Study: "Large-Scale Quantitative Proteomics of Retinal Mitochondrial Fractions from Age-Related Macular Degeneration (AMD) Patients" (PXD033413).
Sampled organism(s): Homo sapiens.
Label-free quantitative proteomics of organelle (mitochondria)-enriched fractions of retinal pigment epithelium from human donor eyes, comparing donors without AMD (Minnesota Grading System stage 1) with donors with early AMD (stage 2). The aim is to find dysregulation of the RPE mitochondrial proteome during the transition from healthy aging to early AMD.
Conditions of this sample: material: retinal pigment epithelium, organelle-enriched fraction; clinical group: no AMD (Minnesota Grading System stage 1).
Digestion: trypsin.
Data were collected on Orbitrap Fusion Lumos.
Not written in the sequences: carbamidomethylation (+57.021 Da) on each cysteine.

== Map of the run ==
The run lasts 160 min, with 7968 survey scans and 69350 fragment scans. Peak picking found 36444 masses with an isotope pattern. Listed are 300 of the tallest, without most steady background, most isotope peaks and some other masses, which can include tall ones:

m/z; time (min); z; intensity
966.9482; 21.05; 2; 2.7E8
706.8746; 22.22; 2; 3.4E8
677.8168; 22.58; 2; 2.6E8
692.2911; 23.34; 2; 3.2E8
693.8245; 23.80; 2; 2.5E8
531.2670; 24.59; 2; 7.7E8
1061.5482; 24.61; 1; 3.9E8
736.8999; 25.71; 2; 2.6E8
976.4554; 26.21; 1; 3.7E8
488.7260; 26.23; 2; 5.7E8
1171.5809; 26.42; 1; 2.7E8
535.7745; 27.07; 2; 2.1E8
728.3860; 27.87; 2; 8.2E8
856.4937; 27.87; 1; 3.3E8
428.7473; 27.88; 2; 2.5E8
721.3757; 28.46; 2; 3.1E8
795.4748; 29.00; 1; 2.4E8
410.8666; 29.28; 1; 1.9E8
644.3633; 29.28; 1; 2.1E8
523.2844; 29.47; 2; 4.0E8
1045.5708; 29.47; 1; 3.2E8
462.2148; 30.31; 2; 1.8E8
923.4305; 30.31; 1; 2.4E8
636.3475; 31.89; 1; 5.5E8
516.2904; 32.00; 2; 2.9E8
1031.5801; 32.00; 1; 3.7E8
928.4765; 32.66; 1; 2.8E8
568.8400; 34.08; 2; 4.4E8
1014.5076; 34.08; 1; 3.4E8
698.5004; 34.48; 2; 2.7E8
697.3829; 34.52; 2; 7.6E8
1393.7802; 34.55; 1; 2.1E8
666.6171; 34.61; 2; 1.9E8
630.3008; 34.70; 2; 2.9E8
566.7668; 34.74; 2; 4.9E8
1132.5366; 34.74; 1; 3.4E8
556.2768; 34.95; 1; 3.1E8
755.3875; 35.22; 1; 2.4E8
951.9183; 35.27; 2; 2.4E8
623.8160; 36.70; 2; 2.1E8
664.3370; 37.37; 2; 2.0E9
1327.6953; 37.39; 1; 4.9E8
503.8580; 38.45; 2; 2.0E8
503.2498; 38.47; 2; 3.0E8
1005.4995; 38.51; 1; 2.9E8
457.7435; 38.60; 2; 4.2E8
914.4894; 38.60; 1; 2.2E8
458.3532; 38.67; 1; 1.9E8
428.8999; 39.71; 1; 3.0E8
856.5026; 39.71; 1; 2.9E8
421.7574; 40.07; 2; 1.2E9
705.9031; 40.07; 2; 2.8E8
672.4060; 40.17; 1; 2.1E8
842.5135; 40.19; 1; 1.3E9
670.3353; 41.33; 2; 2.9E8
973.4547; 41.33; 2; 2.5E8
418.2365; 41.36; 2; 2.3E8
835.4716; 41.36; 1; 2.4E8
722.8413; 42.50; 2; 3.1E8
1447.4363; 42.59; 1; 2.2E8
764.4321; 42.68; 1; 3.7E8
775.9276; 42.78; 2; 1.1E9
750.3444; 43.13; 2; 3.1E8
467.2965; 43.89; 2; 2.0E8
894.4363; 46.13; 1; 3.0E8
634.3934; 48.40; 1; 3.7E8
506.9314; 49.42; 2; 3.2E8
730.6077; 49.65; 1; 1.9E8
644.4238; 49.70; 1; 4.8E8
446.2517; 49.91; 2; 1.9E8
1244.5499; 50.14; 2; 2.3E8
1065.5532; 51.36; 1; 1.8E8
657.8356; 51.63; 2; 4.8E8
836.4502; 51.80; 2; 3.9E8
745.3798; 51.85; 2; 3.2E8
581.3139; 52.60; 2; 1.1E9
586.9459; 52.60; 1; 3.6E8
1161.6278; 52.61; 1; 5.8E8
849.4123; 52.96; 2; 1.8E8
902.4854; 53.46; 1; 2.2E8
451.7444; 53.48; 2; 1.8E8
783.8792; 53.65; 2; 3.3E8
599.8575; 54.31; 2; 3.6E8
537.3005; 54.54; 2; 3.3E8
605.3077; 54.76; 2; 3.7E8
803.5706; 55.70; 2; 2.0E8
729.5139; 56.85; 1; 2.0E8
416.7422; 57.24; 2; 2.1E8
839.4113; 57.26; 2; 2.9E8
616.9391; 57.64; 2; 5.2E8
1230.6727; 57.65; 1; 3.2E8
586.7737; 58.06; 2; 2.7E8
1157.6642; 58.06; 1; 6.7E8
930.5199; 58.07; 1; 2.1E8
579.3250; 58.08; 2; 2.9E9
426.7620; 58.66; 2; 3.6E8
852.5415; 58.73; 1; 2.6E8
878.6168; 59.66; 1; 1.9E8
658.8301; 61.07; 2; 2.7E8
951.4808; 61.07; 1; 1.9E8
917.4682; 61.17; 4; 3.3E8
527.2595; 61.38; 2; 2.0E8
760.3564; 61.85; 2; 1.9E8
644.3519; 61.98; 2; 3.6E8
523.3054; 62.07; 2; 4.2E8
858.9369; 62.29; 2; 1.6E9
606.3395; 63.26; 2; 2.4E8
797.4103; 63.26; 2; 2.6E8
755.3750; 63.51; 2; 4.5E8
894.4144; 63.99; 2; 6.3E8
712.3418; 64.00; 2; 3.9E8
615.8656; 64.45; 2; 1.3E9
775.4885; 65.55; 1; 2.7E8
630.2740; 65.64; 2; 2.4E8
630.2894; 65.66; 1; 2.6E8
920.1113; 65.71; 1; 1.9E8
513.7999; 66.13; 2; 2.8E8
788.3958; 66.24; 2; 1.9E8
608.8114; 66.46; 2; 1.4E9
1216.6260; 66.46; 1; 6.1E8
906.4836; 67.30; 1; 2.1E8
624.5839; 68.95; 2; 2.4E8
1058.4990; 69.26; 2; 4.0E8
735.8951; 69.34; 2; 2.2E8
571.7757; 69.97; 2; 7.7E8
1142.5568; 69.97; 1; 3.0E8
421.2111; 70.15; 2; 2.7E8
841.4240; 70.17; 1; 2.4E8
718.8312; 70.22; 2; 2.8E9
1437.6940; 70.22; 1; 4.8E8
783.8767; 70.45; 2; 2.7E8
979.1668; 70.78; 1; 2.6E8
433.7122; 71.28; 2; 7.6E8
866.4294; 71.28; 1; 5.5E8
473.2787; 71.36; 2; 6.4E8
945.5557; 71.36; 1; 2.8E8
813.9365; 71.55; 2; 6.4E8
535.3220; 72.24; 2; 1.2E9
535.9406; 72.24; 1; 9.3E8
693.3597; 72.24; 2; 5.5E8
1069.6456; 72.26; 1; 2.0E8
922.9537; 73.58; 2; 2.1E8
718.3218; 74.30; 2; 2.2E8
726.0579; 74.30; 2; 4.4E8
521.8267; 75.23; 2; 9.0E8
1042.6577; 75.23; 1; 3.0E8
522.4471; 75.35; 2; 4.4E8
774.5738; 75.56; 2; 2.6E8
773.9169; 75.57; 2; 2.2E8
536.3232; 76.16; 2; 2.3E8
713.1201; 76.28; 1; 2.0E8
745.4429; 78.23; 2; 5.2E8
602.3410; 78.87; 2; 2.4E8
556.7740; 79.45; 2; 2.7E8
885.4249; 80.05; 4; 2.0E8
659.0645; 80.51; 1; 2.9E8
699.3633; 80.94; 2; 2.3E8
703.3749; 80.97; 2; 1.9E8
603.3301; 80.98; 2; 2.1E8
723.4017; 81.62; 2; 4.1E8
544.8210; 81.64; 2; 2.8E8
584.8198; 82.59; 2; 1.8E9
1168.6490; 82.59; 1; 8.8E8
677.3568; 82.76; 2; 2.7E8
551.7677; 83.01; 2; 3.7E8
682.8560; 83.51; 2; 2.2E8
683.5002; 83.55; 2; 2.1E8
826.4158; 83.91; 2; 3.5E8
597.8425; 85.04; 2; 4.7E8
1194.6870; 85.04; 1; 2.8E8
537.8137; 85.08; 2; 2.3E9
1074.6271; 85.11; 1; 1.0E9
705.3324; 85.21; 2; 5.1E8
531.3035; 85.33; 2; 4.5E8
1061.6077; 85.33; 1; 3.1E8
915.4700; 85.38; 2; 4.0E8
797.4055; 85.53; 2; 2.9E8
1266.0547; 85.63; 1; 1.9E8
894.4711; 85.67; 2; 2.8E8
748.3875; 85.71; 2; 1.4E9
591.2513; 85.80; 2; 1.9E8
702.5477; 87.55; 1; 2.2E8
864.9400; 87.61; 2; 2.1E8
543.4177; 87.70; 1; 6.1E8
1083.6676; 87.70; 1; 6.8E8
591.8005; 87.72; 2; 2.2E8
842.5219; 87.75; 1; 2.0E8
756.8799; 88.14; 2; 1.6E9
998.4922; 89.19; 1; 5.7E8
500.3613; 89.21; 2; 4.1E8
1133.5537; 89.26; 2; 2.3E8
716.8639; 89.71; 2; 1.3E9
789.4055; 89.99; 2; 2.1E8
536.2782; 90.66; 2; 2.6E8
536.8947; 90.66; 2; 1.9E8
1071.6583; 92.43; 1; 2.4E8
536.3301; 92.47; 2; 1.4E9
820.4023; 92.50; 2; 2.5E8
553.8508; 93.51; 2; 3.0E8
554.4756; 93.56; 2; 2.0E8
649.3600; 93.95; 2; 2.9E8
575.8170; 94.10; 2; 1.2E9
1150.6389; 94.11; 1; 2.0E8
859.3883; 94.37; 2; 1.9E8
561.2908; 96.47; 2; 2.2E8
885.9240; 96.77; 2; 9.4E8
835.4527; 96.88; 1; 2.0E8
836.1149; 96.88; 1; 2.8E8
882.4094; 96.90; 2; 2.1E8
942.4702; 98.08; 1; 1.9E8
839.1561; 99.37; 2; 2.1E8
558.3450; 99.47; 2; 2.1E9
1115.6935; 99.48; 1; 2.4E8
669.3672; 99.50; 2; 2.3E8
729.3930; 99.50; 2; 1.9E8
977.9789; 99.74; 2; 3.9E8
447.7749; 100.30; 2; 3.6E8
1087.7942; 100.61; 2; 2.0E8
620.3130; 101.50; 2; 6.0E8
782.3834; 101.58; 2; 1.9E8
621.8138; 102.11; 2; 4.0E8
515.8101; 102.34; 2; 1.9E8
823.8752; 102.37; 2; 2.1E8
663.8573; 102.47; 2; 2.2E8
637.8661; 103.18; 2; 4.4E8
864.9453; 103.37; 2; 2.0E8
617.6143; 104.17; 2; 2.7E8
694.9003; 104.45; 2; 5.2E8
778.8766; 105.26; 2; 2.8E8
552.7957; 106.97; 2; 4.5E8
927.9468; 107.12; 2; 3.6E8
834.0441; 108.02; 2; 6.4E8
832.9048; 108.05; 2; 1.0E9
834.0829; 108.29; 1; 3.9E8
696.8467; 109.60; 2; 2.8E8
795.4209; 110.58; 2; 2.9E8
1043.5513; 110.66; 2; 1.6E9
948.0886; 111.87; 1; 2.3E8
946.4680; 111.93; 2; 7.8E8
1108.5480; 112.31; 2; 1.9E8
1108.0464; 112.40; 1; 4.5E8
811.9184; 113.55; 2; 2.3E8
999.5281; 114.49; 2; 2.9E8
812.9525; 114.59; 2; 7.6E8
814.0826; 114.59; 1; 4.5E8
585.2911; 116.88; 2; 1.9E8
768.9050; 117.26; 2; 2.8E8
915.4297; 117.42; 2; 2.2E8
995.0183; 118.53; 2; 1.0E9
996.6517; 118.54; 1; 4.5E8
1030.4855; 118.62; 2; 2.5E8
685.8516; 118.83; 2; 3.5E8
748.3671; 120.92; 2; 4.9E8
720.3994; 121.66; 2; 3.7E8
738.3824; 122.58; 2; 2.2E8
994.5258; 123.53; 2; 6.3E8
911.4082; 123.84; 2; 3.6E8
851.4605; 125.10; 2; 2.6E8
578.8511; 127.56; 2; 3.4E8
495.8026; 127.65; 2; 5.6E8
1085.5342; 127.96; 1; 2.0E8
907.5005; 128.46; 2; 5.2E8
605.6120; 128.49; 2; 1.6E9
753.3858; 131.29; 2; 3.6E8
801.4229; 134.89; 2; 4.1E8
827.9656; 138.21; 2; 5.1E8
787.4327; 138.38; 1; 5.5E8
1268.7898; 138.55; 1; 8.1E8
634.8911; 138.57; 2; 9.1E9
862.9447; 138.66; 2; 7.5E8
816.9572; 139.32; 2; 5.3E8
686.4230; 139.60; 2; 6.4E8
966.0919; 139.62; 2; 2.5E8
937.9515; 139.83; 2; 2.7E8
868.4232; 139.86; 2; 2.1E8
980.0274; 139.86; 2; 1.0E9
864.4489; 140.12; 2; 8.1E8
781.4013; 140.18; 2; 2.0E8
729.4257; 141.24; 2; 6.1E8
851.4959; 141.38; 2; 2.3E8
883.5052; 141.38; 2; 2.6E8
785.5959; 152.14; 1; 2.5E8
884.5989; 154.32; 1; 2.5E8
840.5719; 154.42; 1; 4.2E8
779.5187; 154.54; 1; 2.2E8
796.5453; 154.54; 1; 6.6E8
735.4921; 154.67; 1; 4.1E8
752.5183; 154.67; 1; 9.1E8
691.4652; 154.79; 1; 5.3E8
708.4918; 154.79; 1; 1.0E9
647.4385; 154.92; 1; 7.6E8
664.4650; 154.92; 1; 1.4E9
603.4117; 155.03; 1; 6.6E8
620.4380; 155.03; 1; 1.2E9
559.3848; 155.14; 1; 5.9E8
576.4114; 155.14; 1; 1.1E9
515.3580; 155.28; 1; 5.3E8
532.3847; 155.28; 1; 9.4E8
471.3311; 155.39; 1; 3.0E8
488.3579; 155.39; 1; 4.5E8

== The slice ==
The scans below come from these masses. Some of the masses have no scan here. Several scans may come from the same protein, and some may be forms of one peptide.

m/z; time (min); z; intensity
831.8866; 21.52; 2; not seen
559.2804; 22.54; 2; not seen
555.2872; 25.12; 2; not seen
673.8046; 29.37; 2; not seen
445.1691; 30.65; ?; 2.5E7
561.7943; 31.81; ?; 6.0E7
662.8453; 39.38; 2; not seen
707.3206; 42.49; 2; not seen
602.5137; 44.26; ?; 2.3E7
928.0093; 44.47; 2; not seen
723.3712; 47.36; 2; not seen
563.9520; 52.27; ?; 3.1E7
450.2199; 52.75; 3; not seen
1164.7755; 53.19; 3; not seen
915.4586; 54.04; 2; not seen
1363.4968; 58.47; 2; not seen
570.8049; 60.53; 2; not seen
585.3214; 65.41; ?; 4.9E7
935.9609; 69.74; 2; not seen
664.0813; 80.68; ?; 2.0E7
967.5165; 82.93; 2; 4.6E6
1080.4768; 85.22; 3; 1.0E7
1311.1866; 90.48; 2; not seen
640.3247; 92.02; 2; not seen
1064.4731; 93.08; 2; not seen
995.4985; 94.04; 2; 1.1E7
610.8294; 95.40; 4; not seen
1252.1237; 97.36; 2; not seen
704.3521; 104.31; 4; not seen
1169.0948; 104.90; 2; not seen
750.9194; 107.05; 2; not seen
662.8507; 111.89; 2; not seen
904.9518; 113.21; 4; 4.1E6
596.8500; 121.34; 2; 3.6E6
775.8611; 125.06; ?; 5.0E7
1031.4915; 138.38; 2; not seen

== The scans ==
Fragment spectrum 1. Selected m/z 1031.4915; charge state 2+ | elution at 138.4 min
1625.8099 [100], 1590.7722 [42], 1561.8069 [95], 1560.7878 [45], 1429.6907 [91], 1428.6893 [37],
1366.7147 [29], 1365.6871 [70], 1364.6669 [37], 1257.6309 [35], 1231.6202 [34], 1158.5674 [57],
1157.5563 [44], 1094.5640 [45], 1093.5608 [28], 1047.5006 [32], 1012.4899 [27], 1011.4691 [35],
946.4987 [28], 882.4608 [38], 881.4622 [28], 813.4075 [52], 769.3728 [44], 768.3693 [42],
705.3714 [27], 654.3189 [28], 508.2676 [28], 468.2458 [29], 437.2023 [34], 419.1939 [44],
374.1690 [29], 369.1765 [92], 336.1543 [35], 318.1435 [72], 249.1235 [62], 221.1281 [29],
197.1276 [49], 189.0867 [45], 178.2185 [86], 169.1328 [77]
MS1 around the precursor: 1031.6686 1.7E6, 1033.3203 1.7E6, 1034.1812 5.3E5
Interpretation: no peptide assigned

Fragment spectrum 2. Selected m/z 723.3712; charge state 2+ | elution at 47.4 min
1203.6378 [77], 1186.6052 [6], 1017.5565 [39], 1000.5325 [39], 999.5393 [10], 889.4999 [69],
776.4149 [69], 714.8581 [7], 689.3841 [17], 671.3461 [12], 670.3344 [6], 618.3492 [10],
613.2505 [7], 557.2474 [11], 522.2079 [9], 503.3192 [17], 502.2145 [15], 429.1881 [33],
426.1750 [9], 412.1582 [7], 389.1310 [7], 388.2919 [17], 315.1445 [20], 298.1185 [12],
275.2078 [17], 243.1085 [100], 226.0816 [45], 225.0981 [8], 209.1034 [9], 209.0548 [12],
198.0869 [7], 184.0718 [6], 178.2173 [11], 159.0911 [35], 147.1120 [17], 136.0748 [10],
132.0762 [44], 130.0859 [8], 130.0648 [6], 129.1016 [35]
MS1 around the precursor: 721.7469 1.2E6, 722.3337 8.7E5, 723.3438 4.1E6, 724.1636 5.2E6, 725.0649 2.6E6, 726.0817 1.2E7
Interpretation: NQWQLSADDLKK
Conf.: 99%
Alternative assignments: nothing close
Peak assignments:
- 129.1016: y1-H2O+
- 130.0859: y1-NH3+
- 147.1120: y1+
- 159.0911: Imm-W
- 225.0981: b2-H2O+
- 226.0816: b2-NH3+
- 243.1085: b2+
- 275.2078: y2+
- 315.1445: internal QW
- 388.2919: y3+
- 389.1310: internal SADD
- 412.1582: b3-NH3+
- 429.1881: b3+
- 503.3192: y4+
- 557.2474: b4+
- 618.3492: y5+
- 670.3344: b5+
- 689.3841: y6+
- 714.8581: prec-NH3++
- 776.4149: y7+
- 889.4999: y8+
- 999.5393: y9-H2O+
- 1000.5325: y9-NH3+
- 1017.5565: y9+
- 1186.6052: y10-NH3+
- 1203.6378: y10+

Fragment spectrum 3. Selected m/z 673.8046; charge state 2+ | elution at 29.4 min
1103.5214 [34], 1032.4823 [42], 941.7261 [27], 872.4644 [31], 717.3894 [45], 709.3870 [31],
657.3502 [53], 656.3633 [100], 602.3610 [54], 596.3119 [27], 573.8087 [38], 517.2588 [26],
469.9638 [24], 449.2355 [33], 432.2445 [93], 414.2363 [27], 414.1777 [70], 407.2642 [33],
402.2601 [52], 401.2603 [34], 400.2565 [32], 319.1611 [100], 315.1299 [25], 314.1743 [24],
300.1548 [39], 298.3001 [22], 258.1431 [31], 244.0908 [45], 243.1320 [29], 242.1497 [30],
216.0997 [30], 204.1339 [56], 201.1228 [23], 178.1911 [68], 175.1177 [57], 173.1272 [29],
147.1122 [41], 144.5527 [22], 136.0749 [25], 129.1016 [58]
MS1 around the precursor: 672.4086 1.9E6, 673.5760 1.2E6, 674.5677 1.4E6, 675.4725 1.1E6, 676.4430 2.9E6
Interpretation: DQACYIFHHR
Conf.: 99%
Alternative assignments: nothing close
Peak assignments:
- 136.0749: Imm-Y
- 175.1177: y1+
- 216.0997: a2+
- 244.0908: b2+
- 315.1299: b3+
- 449.2355: y3+
- 596.3119: y4+
- 709.3870: y5+
- 872.4644: y6+
- 1032.4823: y7+
- 1103.5214: y8+

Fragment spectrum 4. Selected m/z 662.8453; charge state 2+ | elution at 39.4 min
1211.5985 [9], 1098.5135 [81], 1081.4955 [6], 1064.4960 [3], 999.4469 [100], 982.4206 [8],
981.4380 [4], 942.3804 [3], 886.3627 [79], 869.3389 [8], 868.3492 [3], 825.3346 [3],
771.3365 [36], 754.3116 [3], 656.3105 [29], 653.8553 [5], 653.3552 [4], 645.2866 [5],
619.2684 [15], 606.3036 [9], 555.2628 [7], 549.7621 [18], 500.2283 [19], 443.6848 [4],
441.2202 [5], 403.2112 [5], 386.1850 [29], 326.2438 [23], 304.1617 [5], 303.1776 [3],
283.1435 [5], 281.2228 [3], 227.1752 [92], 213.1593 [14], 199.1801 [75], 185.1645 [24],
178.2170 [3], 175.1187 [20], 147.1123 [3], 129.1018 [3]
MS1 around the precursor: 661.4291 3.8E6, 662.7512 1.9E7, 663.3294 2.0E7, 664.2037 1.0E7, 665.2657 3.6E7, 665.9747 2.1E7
Interpretation: ILVLDDTNHER
Conf.: 99%
Alternative assignments: nothing close
Peak assignments:
- 175.1187: y1+
- 185.1645: internal LV-CO
- 199.1801: a2+
- 213.1593: internal LV
- 227.1752: b2+
- 304.1617: y2+
- 326.2438: b3+
- 441.2202: y3+
- 443.6848: y7++
- 500.2283: y8++
- 549.7621: y9++
- 555.2628: y4+
- 606.3036: y10++
- 656.3105: y5+
- 754.3116: y6-NH3+
- 771.3365: y6+
- 868.3492: y7-H2O+
- 869.3389: y7-NH3+
- 886.3627: y7+
- 981.4380: y8-H2O+
- 982.4206: y8-NH3+
- 999.4469: y8+
- 1081.4955: y9-NH3+
- 1098.5135: y9+
- 1211.5985: y10+

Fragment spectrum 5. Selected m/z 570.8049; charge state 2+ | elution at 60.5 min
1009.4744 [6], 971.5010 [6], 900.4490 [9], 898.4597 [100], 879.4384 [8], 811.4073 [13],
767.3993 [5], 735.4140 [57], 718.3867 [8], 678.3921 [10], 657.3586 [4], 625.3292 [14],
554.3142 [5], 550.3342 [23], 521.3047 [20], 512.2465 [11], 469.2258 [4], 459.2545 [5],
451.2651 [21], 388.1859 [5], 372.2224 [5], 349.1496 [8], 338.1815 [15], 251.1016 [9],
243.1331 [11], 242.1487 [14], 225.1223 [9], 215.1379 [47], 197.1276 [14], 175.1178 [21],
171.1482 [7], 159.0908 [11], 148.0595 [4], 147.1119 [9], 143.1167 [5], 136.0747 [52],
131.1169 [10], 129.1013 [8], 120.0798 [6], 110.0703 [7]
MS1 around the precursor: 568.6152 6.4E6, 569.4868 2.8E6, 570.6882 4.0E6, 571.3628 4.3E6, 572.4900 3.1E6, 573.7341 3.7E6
Interpretation: ELYGQVLYR
Conf.: 99%
Alternative assignments: nothing close
Peak assignments:
- 136.0747: Imm-Y
- 175.1178: y1+
- 215.1379: a2+
- 225.1223: b2-H2O+
- 243.1331: b2+
- 338.1815: y2+
- 349.1496: internal YGQ
- 388.1859: b3-H2O+
- 451.2651: y3+
- 550.3342: y4+
- 678.3921: y5+
- 718.3867: y6-NH3+
- 735.4140: y6+

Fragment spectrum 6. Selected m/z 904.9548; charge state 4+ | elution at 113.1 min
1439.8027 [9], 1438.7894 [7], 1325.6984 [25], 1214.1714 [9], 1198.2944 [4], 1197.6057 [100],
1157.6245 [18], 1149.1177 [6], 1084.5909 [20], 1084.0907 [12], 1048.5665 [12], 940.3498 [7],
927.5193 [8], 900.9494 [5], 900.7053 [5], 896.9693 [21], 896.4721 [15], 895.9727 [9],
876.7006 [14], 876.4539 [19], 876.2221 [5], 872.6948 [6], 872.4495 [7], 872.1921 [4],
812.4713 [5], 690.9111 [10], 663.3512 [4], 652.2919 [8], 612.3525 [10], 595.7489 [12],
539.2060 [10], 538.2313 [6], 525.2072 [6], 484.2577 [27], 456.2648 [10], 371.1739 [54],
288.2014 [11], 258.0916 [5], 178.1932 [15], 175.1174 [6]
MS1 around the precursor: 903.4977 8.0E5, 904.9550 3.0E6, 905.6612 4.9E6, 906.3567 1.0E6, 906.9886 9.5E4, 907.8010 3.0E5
Interpretation: DPDDHTVCHLLFANQTEKDILLRPELEELR
Conf.: 90%
Alternative assignments: nothing close
Peak assignments:
- 175.1174: y1+
- 288.2014: y2+
- 539.2060: b9++
- 595.7489: b10++
- 652.2919: b11++
- 690.9111: y11++
- 812.4713: y13++
- 900.7053: prec-NH3++++
- 900.9494: prec-NH3++++ isotope
- 927.5193: y15++
- 940.3498: b8+
- 1048.5665: y17++
- 1084.0907: y18++
- 1084.5909: y18++ isotope
- 1149.1177: y19-NH3++
- 1157.6245: y19++
- 1214.1714: y20++

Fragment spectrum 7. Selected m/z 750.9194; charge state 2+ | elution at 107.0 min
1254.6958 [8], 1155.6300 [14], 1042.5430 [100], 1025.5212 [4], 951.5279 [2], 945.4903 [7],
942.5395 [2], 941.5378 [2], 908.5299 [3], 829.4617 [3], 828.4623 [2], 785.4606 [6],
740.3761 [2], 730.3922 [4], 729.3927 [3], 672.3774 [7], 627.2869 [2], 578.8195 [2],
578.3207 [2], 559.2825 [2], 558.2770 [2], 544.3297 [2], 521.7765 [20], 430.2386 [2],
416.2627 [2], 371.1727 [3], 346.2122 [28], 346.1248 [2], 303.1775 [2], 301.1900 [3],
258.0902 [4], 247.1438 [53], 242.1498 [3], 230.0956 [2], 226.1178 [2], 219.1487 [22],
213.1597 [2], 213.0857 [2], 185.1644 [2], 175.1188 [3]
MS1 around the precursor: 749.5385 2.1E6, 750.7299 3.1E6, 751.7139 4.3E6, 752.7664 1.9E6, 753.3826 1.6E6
Interpretation: VFVLPCIQQIQR
Conf.: 99%
Alternative assignments: nothing close
Peak assignments:
- 175.1188: y1+
- 185.1644: internal VL-CO
- 213.1597: internal VL
- 219.1487: a2+
- 230.0956: internal PC-CO
- 242.1498: internal IQ
- 247.1438: b2+
- 258.0902: internal PC
- 303.1775: y2+
- 346.2122: b3+
- 371.1727: internal LPC
- 416.2627: y3+
- 521.7765: y8++
- 578.3207: y9++
- 578.8195: y9++ isotope
- 627.2869: internal PCIQQ
- 672.3774: y5+
- 740.3761: internal PCIQQI
- 785.4606: y6+
- 829.4617: b7+
- 945.4903: y7+
- 1025.5212: y8-NH3+
- 1042.5430: y8+
- 1155.6300: y9+
- 1254.6958: y10+

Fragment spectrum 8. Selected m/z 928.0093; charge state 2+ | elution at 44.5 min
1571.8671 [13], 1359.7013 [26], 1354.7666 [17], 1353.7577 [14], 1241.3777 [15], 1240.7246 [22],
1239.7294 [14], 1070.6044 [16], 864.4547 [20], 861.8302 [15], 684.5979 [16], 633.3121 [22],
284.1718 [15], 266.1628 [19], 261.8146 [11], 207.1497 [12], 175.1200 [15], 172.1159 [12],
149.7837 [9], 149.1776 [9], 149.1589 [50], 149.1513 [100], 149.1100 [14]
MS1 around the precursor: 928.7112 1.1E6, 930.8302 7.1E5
Interpretation: MLKENPEEKLFIVHK
Conf.: 90%
Alternative assignments: nothing close
Peak assignments:
- 266.1628: y2-H2O+
- 284.1718: y2+
- 1239.7294: y10+
- 1353.7577: y11+
- 1354.7666: y11+ isotope
- 1359.7013: b11+
- 1571.8671: b13+

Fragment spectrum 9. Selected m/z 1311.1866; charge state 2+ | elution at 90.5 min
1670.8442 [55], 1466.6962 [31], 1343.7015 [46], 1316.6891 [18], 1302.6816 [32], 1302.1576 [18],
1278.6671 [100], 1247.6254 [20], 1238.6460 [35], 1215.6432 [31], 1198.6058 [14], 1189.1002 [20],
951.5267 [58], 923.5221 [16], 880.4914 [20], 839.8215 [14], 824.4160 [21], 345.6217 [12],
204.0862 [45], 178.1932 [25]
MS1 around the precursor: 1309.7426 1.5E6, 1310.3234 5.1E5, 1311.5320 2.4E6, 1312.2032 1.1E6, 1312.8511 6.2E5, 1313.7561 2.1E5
Interpretation: KPADLQNLAPGTHPPFITFNSEVK
Conf.: 60%
Alternative assignments: other [40%]
Peak assignments:
- 824.4160: y7+
- 880.4914: b8+
- 923.5221: a9+
- 951.5267: b9+
- 1198.6058: y22++
- 1238.6460: y23-NH3++
- 1278.6671: y11+
- 1302.6816: prec-NH3++
- 1343.7015: b13+
- 1670.8442: y15+

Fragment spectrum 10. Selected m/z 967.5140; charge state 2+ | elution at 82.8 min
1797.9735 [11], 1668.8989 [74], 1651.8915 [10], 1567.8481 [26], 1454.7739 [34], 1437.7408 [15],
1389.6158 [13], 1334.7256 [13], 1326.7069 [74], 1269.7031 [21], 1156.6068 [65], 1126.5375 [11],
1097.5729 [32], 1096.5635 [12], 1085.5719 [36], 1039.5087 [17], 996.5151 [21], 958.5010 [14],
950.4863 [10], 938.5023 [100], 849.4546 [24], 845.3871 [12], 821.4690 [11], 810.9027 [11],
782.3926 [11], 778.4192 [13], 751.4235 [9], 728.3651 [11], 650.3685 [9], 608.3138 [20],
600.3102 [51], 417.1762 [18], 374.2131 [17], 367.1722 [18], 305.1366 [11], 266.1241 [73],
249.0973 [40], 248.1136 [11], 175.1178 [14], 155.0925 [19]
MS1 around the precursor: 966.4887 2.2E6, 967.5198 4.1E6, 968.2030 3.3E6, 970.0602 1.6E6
Interpretation: HQTLQGLAFPLQPEAQR
Conf.: 99%
Alternative assignments: nothing close
Peak assignments:
- 175.1178: y1+
- 248.1136: b2-H2O+
- 249.0973: b2-NH3+
- 266.1241: b2+
- 367.1722: b3+
- 374.2131: y3+
- 600.3102: y5+
- 608.3138: b5+
- 728.3651: y6+
- 778.4192: b7+
- 849.4546: b8+
- 938.5023: y8+
- 958.5010: prec-H2O++
- 996.5151: b9+
- 1085.5719: y9+
- 1156.6068: y10+
- 1269.7031: y11+
- 1326.7069: y12+
- 1334.7256: b12+
- 1437.7408: y13-NH3+
- 1454.7739: y13+
- 1567.8481: y14+
- 1651.8915: y15-NH3+
- 1668.8989: y15+

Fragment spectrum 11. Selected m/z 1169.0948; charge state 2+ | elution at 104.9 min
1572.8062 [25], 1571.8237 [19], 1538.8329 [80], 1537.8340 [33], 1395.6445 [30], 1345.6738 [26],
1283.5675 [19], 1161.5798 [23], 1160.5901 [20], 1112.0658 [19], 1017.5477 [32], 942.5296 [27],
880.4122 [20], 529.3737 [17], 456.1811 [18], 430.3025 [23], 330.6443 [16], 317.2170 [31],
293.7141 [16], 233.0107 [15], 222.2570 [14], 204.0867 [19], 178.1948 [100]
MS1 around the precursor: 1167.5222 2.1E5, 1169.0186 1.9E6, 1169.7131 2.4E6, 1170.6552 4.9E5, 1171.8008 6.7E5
Interpretation: N[Deamidated]GLLTEHNICEINGQNVIGLK
Conf.: 55%
Alternative assignments: NGLLTEHN[Deamidated]ICEINGQNVIGLK [30%]; other [15%]
The doubt is over which residue is modified.
Peak assignments for the leading candidate:
- 317.2170: y3+
- 430.3025: y4+
- 529.3737: y5+
- 880.4122: b8+
- 942.5296: y9+
- 1160.5901: prec-NH3++
- 1395.6445: b12+
- 1571.8237: y14+

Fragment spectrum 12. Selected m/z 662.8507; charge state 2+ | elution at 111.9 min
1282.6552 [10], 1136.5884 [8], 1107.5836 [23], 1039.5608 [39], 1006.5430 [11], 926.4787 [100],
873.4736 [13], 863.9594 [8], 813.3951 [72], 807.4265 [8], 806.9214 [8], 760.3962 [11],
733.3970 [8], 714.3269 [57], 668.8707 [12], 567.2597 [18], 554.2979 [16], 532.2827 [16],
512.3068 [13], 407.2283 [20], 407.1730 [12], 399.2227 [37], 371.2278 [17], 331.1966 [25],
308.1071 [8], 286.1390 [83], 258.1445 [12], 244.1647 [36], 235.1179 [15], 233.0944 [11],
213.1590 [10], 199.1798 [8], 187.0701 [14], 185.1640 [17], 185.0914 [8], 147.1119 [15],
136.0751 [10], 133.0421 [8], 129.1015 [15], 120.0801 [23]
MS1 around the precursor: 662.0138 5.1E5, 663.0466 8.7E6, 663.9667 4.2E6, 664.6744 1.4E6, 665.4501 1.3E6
Interpretation: ADVILVFCYPK
Conf.: 99%
Alternative assignments: nothing close
Peak assignments:
- 120.0801: Imm-F
- 129.1015: y1-H2O+
- 133.0421: Imm-C(cam)
- 136.0751: Imm-Y
- 147.1119: y1+
- 185.1640: internal VI-CO
- 187.0701: b2+
- 213.1590: internal VI
- 244.1647: y2+
- 258.1445: a3+
- 286.1390: b3+
- 308.1071: internal FC
- 371.2278: a4+
- 399.2227: b4+
- 407.1730: internal VFC
- 407.2283: y3+
- 512.3068: b5+
- 567.2597: y4+
- 714.3269: y5+
- 813.3951: y6+
- 926.4787: y7+
- 1039.5608: y8+
Probably mixed in: TCEEHQLCVVAVLPHILDTGAAGR (4+, m/z 662.33): y6+ 532.2827, y8+ 760.3962, y9+ 873.4736, y11+ 1107.5836

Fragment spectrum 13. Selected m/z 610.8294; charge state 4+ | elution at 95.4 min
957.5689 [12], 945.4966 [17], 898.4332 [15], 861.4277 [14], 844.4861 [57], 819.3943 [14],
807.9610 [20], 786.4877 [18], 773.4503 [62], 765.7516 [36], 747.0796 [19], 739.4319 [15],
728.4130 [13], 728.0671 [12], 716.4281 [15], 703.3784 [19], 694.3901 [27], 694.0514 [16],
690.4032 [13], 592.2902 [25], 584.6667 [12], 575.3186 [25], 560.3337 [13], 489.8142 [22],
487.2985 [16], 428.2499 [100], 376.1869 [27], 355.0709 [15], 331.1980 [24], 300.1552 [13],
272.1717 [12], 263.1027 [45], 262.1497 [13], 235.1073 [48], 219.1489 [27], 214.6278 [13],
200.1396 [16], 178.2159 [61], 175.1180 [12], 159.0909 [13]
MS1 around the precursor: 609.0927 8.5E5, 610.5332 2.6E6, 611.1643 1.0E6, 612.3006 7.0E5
Interpretation: GSGGTSQLHHVDVWPLNLLRPR at M+1
Conf.: 90%
Alternative assignments: nothing close
Peak assignments:
- 159.0909: Imm-W
- 175.1180: y1+
- 272.1717: y2+
- 489.8142: y8++
- 584.6667: y14+++
- 694.0514: y17+++
- 694.3901: y17+++ isotope
- 739.4319: y12++
- 765.7516: y20+++
- 807.9610: y13++

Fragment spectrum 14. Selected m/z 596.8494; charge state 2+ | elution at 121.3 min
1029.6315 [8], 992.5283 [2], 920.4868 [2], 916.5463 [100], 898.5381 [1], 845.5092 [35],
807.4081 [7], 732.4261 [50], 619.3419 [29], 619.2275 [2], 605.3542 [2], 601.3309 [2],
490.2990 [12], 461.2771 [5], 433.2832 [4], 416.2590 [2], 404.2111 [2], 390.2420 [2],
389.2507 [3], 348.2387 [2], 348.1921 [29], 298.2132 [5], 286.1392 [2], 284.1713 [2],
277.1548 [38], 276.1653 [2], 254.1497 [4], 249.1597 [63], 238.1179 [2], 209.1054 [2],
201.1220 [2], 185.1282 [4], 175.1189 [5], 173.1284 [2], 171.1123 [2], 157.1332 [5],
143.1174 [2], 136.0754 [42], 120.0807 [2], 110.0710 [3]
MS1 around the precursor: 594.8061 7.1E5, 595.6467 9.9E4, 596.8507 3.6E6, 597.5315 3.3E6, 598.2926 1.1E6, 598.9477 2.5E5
Interpretation: YLALLETLTR
Conf.: 99%
Alternative assignments: nothing close
Peak assignments:
- 136.0754: Imm-Y
- 157.1332: internal LA-CO
- 175.1189: y1+
- 185.1282: internal LA
- 249.1597: a2+
- 276.1653: y2+
- 277.1548: b2+
- 298.2132: internal LAL
- 348.1921: b3+
- 389.2507: y3+
- 433.2832: a4+
- 461.2771: b4+
- 490.2990: y4+
- 601.3309: y5-H2O+
- 619.3419: y5+
- 732.4261: y6+
- 845.5092: y7+
- 898.5381: y8-H2O+
- 916.5463: y8+
- 1029.6315: y9+

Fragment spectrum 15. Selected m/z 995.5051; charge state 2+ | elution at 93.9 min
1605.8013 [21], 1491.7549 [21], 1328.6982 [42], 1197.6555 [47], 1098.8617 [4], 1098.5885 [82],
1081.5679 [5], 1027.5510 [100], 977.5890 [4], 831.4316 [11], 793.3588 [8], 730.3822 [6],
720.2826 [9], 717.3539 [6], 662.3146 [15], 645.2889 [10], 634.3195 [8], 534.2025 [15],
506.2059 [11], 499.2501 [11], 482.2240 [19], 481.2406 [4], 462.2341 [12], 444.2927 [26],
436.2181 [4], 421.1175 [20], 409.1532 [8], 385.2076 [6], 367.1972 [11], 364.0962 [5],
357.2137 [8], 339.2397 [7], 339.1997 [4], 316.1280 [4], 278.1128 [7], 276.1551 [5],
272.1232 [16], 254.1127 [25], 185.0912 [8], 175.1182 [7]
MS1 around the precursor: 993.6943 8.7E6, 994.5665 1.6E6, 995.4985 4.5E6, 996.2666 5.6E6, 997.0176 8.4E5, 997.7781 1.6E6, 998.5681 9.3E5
Interpretation: PSSINYMVAPVTGNDVGIR
Conf.: 99%
Alternative assignments: nothing close
Peak assignments:
- 175.1182: y1+
- 185.0912: b2+
- 254.1127: b3-H2O+
- 272.1232: b3+
- 278.1128: internal NY
- 357.2137: a4+
- 367.1972: b4-H2O+
- 385.2076: b4+
- 409.1532: internal NYM
- 444.2927: y4+
- 481.2406: b5-H2O+
- 482.2240: b5-NH3+
- 499.2501: b5+
- 634.3195: a6+
- 645.2889: b6-NH3+
- 662.3146: b6+
- 730.3822: y7+
- 793.3588: b7+
- 831.4316: y8+
- 1027.5510: y10+
- 1081.5679: y11-NH3+
- 1098.5885: y11+
- 1197.6555: y12+
- 1328.6982: y13+
- 1491.7549: y14+
- 1605.8013: y15+

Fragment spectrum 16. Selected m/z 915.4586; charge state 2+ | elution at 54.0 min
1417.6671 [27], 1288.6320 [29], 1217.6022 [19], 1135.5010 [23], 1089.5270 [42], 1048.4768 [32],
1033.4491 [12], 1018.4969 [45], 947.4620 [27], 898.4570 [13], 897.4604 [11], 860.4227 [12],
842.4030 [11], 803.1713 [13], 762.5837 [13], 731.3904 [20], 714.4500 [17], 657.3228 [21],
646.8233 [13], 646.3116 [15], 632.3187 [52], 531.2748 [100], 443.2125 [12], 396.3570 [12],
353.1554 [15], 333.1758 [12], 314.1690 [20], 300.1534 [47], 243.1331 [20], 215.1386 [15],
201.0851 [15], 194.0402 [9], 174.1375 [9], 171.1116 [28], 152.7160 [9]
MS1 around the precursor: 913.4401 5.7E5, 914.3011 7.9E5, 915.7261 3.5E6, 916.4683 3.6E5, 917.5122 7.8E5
Interpretation: VAELEAQAASEVTPTGEK
Conf.: 99%
Alternative assignments: nothing close
Peak assignments:
- 171.1116: b2+
- 201.0851: internal AE
- 215.1386: internal EL-CO
- 243.1331: internal EL
- 300.1534: b3+
- 314.1690: internal AEL
- 333.1758: y3+
- 443.2125: internal AELE
- 531.2748: y5+
- 632.3187: y6+
- 731.3904: y7+
- 860.4227: y8+
- 947.4620: y9+
- 1018.4969: y10+
- 1089.5270: y11+
- 1217.6022: y12+
- 1288.6320: y13+
- 1417.6671: y14+

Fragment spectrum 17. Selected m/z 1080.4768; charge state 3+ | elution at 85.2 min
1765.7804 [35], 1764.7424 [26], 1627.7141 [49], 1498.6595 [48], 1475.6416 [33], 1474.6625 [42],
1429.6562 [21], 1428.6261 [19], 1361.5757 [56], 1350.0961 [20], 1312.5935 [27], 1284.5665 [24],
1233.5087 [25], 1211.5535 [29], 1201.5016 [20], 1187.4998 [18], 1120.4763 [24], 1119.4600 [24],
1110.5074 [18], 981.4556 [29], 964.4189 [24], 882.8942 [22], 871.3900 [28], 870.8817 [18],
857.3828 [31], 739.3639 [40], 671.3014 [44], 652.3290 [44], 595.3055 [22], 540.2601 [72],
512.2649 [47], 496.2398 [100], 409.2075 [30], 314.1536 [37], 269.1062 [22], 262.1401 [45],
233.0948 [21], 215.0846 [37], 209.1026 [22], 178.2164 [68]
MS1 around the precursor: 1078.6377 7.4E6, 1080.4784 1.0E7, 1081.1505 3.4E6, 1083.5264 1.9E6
Interpretation: unidentified
A peptide near this m/z would explain some peaks: MTVAHMWFDNQIHEADTTENQSGVSFDK (3+, m/z 1080.14): b2+ 233.0948, y2+ 262.1401, y3+ 409.2075, y4+ 496.2398, b5+ 540.2601, y5+ 595.3055, y6+ 652.3290, b6+ 671.3014, y7+ 739.3639, b7+ 857.3828, y10+ 1110.5074, y11+ 1211.5535, y12+ 1312.5935, b11+ 1361.5757, b12+ 1474.6625, y14+ 1498.6595, y15+ 1627.7141

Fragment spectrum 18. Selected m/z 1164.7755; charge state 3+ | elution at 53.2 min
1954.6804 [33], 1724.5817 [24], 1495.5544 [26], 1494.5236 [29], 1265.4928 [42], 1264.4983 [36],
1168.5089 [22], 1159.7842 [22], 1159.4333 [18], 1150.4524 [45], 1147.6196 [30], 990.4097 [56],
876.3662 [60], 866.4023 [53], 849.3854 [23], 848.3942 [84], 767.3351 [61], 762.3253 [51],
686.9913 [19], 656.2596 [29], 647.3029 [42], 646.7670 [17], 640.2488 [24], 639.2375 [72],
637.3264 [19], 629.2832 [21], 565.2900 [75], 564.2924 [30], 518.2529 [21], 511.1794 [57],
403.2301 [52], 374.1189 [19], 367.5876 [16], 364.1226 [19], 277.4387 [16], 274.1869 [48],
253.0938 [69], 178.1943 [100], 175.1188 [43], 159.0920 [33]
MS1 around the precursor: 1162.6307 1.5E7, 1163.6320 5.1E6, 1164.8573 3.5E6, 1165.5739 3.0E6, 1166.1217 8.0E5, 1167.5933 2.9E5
Interpretation: HDEEQKVWDEEIDDDDDDNCNNDEDEVR
Conf.: 99%
Alternative assignments: nothing close
Peak assignments:
- 159.0920: Imm-W
- 175.1188: y1+
- 253.0938: b2+
- 274.1869: y2+
- 364.1226: b3-H2O+
- 374.1189: internal DEE
- 403.2301: y3+
- 511.1794: b4+
- 518.2529: y4+
- 629.2832: y5-H2O+
- 639.2375: b5+
- 647.3029: y5+
- 762.3253: y6+
- 767.3351: b6+
- 848.3942: b7-H2O+
- 849.3854: b7-NH3+
- 866.4023: b7+
- 876.3662: y7+
- 990.4097: y8+
- 1150.4524: y9+
- 1264.4983: y10+
- 1265.4928: y10+ isotope
- 1494.5236: y12+
- 1724.5817: y14+
- 1954.6804: y16+

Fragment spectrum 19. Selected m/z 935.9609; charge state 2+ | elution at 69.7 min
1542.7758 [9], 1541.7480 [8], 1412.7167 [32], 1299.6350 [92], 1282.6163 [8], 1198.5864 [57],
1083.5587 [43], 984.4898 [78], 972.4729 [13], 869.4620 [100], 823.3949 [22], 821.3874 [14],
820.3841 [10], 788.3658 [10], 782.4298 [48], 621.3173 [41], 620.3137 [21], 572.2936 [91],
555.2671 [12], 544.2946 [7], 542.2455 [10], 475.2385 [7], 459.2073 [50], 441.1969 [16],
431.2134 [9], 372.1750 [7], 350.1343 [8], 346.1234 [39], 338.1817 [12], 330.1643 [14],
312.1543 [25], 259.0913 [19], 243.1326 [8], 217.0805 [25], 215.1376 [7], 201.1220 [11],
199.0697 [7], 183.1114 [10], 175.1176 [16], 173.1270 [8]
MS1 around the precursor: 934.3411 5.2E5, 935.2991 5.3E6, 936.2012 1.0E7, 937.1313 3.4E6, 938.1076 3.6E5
Interpretation: ISEELTDVDSPLPHYR
Conf.: 99%
Alternative assignments: nothing close
Peak assignments:
- 173.1270: a2+
- 175.1176: y1+
- 183.1114: b2-H2O+
- 199.0697: internal SE-H2O
- 201.1220: b2+
- 215.1376: internal LT
- 217.0805: internal SE
- 243.1326: internal EL
- 259.0913: internal EE
- 312.1543: b3-H2O+
- 330.1643: b3+
- 338.1817: y2+
- 346.1234: internal SEE
- 372.1750: internal EEL
- 431.2134: a4+
- 441.1969: b4-H2O+
- 459.2073: b4+
- 475.2385: y3+
- 544.2946: a5+
- 555.2671: y4-NH3+
- 572.2936: b5+
- 782.4298: y6+
- 788.3658: b7+
- 869.4620: y7+
- 984.4898: y8+
- 1083.5587: y9+
- 1198.5864: y10+
- 1282.6163: y11-NH3+
- 1299.6350: b12+
- 1412.7167: y12+
- 1541.7480: y13+

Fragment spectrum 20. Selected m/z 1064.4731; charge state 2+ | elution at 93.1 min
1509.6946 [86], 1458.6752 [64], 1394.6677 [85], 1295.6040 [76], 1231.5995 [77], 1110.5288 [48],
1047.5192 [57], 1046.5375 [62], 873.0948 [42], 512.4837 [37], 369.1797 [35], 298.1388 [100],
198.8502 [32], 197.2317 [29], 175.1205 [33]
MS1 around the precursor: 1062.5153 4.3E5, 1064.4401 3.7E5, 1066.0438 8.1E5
Interpretation: APEAWDYGQGFVNEEM[Oxidation]IR
Conf.: 90%
Alternative assignments: nothing close
Peak assignments:
- 175.1205: y1+
- 298.1388: b3+
- 369.1797: b4+
- 1046.5375: y9-CH4SO+
- 1110.5288: y9+
- 1295.6040: y11+
- 1394.6677: y12-CH4SO+
- 1458.6752: y12+
- 1509.6946: y13-CH4SO+

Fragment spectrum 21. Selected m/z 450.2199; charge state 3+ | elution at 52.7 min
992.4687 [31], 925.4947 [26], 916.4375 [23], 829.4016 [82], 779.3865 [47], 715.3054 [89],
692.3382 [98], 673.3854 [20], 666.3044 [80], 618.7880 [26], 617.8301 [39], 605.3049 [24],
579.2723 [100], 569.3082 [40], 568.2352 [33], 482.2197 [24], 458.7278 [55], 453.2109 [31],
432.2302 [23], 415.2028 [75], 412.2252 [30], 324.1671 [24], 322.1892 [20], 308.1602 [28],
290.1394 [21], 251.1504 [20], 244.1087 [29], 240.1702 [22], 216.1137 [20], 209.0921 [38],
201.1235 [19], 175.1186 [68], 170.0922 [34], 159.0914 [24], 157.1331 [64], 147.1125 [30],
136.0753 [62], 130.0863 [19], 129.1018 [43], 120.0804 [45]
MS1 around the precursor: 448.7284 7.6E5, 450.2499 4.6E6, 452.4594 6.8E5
Interpretation: LGWYHSMEAVR
Conf.: 99%
Alternative assignments: nothing close
Peak assignments:
- 136.0753: Imm-Y
- 159.0914: Imm-W
- 175.1186: y1+
- 415.2028: y7++
- 605.3049: y5+
- 692.3382: y6+
- 829.4016: y7+
- 992.4687: y8+
Probably mixed in: NMSVHLSPCFR (3+, m/z 449.88): y2+ 322.1892, y3+ 482.2197, y4+ 579.2723, y5+ 666.3044, y6+ 779.3865

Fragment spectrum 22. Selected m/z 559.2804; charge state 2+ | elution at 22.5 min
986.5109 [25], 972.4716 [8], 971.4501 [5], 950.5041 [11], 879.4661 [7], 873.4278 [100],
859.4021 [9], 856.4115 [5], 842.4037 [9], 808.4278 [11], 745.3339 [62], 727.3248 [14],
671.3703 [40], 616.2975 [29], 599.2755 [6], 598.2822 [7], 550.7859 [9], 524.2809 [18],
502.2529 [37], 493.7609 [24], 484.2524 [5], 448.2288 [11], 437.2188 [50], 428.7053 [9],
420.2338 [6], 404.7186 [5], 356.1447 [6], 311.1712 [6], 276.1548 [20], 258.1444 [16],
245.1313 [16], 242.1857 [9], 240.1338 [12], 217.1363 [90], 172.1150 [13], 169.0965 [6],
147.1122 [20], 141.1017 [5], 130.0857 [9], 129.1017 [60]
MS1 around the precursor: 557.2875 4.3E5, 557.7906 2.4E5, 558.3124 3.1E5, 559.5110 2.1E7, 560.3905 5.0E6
Interpretation: MLKENPEEK
Conf.: 99%
Alternative assignments: nothing close
Peak assignments:
- 129.1017: y1-H2O+
- 130.0857: y1-NH3+
- 147.1122: y1+
- 217.1363: a2+
- 242.1857: internal LK
- 245.1313: b2+
- 258.1444: y2-H2O+
- 276.1548: y2+
- 356.1447: internal PEE
- 428.7053: y7-NH3++
- 437.2188: y7++
- 484.2524: b4-H2O+
- 493.7609: y8++
- 502.2529: y4+
- 598.2822: y5-H2O+
- 616.2975: y5+
- 727.3248: y6-H2O+
- 745.3339: y6+
- 842.4037: b7+
- 856.4115: y7-NH3+
- 873.4278: y7+
- 971.4501: b8+
- 986.5109: y8+

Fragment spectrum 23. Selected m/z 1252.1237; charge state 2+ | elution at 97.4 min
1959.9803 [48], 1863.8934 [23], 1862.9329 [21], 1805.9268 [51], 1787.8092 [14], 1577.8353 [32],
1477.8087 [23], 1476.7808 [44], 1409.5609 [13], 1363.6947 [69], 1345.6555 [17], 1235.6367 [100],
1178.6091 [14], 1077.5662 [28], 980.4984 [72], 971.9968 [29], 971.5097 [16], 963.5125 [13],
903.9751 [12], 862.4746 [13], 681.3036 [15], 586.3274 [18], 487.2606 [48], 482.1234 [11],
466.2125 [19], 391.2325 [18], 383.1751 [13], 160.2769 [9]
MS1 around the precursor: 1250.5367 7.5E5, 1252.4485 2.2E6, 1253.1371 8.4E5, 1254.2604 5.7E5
Interpretation: VLGCNPGPMTLQGTNTYLVGTGPR
Conf.: 99%
Alternative assignments: nothing close
Peak assignments:
- 383.1751: internal PGPM
- 487.2606: y5+
- 586.3274: y6+
- 681.3036: b7-NH3+
- 862.4746: y8+
- 963.5125: y9+
- 971.9968: y19-NH3++
- 980.4984: y19++
- 1077.5662: y10+
- 1178.6091: y11+
- 1235.6367: y12+
- 1363.6947: y13+
- 1476.7808: y14+
- 1577.8353: y15+
- 1787.8092: b17-NH3+
- 1805.9268: y17+
- 1862.9329: y18+
- 1959.9803: y19+

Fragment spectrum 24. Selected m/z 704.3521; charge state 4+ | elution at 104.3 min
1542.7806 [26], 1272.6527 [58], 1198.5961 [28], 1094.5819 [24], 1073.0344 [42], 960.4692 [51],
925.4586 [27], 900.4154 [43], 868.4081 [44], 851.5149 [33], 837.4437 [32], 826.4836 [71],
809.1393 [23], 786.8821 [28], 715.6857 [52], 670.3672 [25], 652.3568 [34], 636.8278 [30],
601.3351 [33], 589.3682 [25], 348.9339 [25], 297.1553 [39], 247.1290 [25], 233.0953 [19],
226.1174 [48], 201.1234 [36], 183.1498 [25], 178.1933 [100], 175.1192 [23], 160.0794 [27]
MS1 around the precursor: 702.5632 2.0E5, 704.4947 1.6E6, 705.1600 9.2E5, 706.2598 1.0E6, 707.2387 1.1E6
Interpretation: MTGLGPLPQALYNGEPFKHEEMNIK
Conf.: 90%
Alternative assignments: nothing close
Peak assignments:
- 233.0953: b2+
- 297.1553: internal PQA
- 636.8278: y10++
- 652.3568: b7-H2O+
- 670.3672: b7+
- 715.6857: y18+++
- 786.8821: y13++
- 868.4081: y14++
- 900.4154: y7+
- 960.4692: y16++
- 1073.0344: y18++
- 1272.6527: y10+
- 1542.7806: b15+

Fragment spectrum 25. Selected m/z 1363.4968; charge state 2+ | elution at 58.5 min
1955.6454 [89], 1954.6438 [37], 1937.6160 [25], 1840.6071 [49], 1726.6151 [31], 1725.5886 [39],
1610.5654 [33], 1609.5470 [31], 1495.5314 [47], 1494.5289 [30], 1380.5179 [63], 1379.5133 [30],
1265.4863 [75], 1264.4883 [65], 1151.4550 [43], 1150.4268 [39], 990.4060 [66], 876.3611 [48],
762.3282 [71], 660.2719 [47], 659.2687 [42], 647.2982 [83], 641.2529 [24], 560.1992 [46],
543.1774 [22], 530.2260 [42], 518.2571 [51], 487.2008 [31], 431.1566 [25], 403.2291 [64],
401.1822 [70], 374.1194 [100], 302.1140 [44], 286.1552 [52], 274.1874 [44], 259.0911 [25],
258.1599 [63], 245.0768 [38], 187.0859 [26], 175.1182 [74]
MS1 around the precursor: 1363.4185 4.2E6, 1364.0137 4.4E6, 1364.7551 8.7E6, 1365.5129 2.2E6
Compared with scan 18, this peptide measures about 766.33 Da lighter. The peaks in common include that scan's y5+, y6+, y7+, y8+, y9+, y10+, y12+ and y16+.
Interpretation: VWDEEIDDDDDDNCNNDEDEVR
Conf.: 99%
Alternative assignments: nothing close
Peak assignments:
- 175.1182: y1+
- 245.0768: internal DE
- 258.1599: a2+
- 259.0911: internal EE
- 274.1874: y2+
- 286.1552: b2+
- 302.1140: internal WD
- 374.1194: internal DEE
- 401.1822: b3+
- 403.2291: y3+
- 431.1566: internal WDE
- 487.2008: internal DEEI
- 518.2571: y4+
- 530.2260: b4+
- 560.1992: internal WDEE
- 641.2529: b5-H2O+
- 647.2982: y5+
- 659.2687: b5+
- 762.3282: y6+
- 876.3611: y7+
- 990.4060: y8+
- 1150.4268: y9+
- 1264.4883: y10+
- 1265.4863: y10+ isotope
- 1379.5133: y11+
- 1494.5289: y12+
- 1495.5314: y12+ isotope
- 1609.5470: y13+
- 1937.6160: y16-NH3+
- 1954.6438: y16+

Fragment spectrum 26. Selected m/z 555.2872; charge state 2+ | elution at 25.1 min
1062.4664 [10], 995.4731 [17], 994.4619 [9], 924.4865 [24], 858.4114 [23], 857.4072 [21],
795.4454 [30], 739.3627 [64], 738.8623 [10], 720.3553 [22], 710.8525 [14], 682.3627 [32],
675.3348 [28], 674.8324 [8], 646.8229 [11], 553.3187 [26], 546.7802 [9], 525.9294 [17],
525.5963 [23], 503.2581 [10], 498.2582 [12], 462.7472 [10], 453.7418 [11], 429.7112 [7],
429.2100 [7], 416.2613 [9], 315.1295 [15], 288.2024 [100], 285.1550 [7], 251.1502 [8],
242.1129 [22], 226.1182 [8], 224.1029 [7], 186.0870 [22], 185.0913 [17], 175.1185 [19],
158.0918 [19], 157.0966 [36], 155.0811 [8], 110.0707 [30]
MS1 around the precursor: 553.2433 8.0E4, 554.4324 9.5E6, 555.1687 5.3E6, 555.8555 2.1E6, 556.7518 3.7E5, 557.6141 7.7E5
Interpretation: NAELEHQLR
Conf.: 99%
Alternative assignments: nothing close
Peak assignments:
- 110.0707: Imm-H
- 158.0918: a2+
- 175.1185: y1+
- 186.0870: b2+
- 288.2024: y2+
- 315.1295: b3+
- 416.2613: y3+
- 453.7418: y7-H2O++
- 462.7472: y7++
- 553.3187: y4+
- 682.3627: y5+
- 795.4454: y6+
- 924.4865: y7+
Probably mixed in: SPGAGPSLHHSTEDLR (3+, m/z 554.27): b2+ 185.0913, b3+ 242.1129, y6+ 720.3553, y7+ 857.4072, y8+ 994.4619

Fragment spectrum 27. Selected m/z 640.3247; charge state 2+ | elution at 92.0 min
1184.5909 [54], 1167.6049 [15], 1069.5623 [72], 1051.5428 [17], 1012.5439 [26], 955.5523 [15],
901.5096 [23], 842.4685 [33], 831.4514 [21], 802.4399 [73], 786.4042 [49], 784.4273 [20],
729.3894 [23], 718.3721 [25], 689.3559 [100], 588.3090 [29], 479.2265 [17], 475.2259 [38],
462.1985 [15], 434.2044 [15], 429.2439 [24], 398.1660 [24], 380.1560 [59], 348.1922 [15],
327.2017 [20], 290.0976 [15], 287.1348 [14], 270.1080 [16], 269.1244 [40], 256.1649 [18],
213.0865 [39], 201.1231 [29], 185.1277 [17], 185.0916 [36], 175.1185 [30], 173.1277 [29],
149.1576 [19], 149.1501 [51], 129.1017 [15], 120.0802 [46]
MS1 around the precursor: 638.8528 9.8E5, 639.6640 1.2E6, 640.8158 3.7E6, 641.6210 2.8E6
Interpretation: no peptide assigned

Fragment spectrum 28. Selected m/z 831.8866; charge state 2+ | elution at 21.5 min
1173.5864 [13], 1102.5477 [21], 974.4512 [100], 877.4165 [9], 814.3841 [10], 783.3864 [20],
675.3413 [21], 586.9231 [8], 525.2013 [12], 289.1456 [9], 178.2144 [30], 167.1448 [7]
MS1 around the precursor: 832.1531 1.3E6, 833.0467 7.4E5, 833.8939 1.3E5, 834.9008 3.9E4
Interpretation: GSSGGSGAKPSDAASEAAR
Conf.: 90%
Alternative assignments: nothing close
Peak assignments:
- 675.3413: y7+
- 974.4512: y10+
- 1102.5477: y11+
- 1173.5864: y12+

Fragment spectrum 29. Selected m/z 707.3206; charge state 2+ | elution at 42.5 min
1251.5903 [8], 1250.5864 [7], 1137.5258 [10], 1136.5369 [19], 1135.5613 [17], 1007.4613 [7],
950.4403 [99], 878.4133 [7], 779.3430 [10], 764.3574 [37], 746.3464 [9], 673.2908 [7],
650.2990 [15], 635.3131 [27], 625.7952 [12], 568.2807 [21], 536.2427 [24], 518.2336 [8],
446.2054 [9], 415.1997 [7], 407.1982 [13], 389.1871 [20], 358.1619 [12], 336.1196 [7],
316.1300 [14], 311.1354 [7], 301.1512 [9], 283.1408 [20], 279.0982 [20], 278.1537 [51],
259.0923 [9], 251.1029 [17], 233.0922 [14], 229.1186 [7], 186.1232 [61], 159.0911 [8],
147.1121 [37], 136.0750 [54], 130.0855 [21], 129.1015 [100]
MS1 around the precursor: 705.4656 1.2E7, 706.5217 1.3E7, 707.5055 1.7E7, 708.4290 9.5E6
Interpretation: YDGKWEVEEMK
Conf.: 99%
Alternative assignments: nothing close
Peak assignments:
- 130.0855: y1-NH3+
- 136.0750: Imm-Y
- 147.1121: y1+
- 159.0911: Imm-W
- 229.1186: internal EV
- 251.1029: a2+
- 259.0923: internal EE
- 278.1537: y2+
- 279.0982: b2+
- 301.1512: internal DGK
- 316.1300: internal WE
- 336.1196: b3+
- 358.1619: internal EVE
- 389.1871: y3-H2O+
- 407.1982: y3+
- 415.1997: internal WEV
- 446.2054: b4-H2O+
- 518.2336: y4-H2O+
- 536.2427: y4+
- 568.2807: y9++
- 625.7952: y10++
- 635.3131: y5+
- 650.2990: b5+
- 746.3464: y6-H2O+
- 764.3574: y6+
- 779.3430: b6+
- 878.4133: b7+
- 950.4403: y7+
- 1007.4613: b8+
- 1135.5613: y9+
- 1250.5864: y10+
- 1251.5903: y10+ isotope

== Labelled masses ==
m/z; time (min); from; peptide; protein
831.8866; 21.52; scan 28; GSSGGSGAKPSDAASEAAR; EIF4G1
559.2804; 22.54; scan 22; MLKENPEEK; ERMN
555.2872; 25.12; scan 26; NAELEHQLR; HOMER3
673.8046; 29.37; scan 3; DQACYIFHHR; MRPL37
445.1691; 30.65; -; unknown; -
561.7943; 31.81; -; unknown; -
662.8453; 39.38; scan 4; ILVLDDTNHER; CNP
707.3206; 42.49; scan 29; YDGKWEVEEMK; CANX
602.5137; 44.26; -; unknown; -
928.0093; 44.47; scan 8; MLKENPEEKLFIVHK; ERMN
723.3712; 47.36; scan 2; NQWQLSADDLKK; CNP
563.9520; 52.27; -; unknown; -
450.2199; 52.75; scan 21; LGWYHSMEAVR; MMP15
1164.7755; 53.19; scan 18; HDEEQKVWDEEIDDDDDDNCNNDEDEVR; ERMN
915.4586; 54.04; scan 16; VAELEAQAASEVTPTGEK; HOMER3
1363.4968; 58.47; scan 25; VWDEEIDDDDDDNCNNDEDEVR; ERMN
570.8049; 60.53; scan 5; ELYGQVLYR; SRP72
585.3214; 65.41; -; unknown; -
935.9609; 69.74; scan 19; ISEELTDVDSPLPHYR; ERMN
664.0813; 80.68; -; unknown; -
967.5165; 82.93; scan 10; HQTLQGLAFPLQPEAQR; TWF2
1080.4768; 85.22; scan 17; unknown; -
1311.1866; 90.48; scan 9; KPADLQNLAPGTHPPFITFNSEVK (uncertain); CLIC4, if the peptide is right
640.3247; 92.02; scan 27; unknown; -
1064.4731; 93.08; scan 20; APEAWDYGQGFVNEEM[Oxidation]IR; CYB5R3
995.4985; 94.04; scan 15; PSSINYMVAPVTGNDVGIR; SDCBP
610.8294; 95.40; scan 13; GSGGTSQLHHVDVWPLNLLRPR at M+1; SLC12A9
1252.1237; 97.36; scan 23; VLGCNPGPMTLQGTNTYLVGTGPR; LACTB2
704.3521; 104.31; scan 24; MTGLGPLPQALYNGEPFKHEEMNIK; UGGT2
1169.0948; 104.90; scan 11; N[Deamidated]GLLTEHNICEINGQNVIGLK (site uncertain); SDCBP
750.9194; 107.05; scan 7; VFVLPCIQQIQR; FLOT1
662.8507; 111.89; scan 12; ADVILVFCYPK; TECTB
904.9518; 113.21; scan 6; DPDDHTVCHLLFANQTEKDILLRPELEELR; CYB5R3
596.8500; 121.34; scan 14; YLALLETLTR; SLC12A9
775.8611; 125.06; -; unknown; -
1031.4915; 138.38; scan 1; unknown; -

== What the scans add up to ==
- Scans 2 and 4: 2 peptides of 2',3'-cyclic-nucleotide 3'-phosphodiesterase (CNP, P09543). These scans cover residues 118-128 and 165-176 of its 421 residues.
- Scans 6 and 20: 2 peptides of NADH-cytochrome b5 reductase 3 (CYB5R3, P00387). These scans cover residues 197-226 and 242-259 of its 301 residues.
- Scans 8, 18, 19, 22 and 25: 5 peptides of Ermin (ERMN, Q8TAM6). These scans cover residues 29-44, 78-92 and 175-202 of its 284 residues.
- Scans 11 and 15: 2 peptides of Syntenin-1 (SDCBP, O00560). These scans cover residues 86-104 and 230-250 of its 298 residues.
- Scans 13 and 14: 2 peptides of Solute carrier family 12 member 9 (SLC12A9, Q9BXP2). These scans cover residues 714-735 and 886-895 of its 914 residues.
- Scans 16 and 26: 2 peptides of Homer protein homolog 3 (HOMER3, Q9NSC5). These scans cover residues 231-248 and 304-312 of its 361 residues.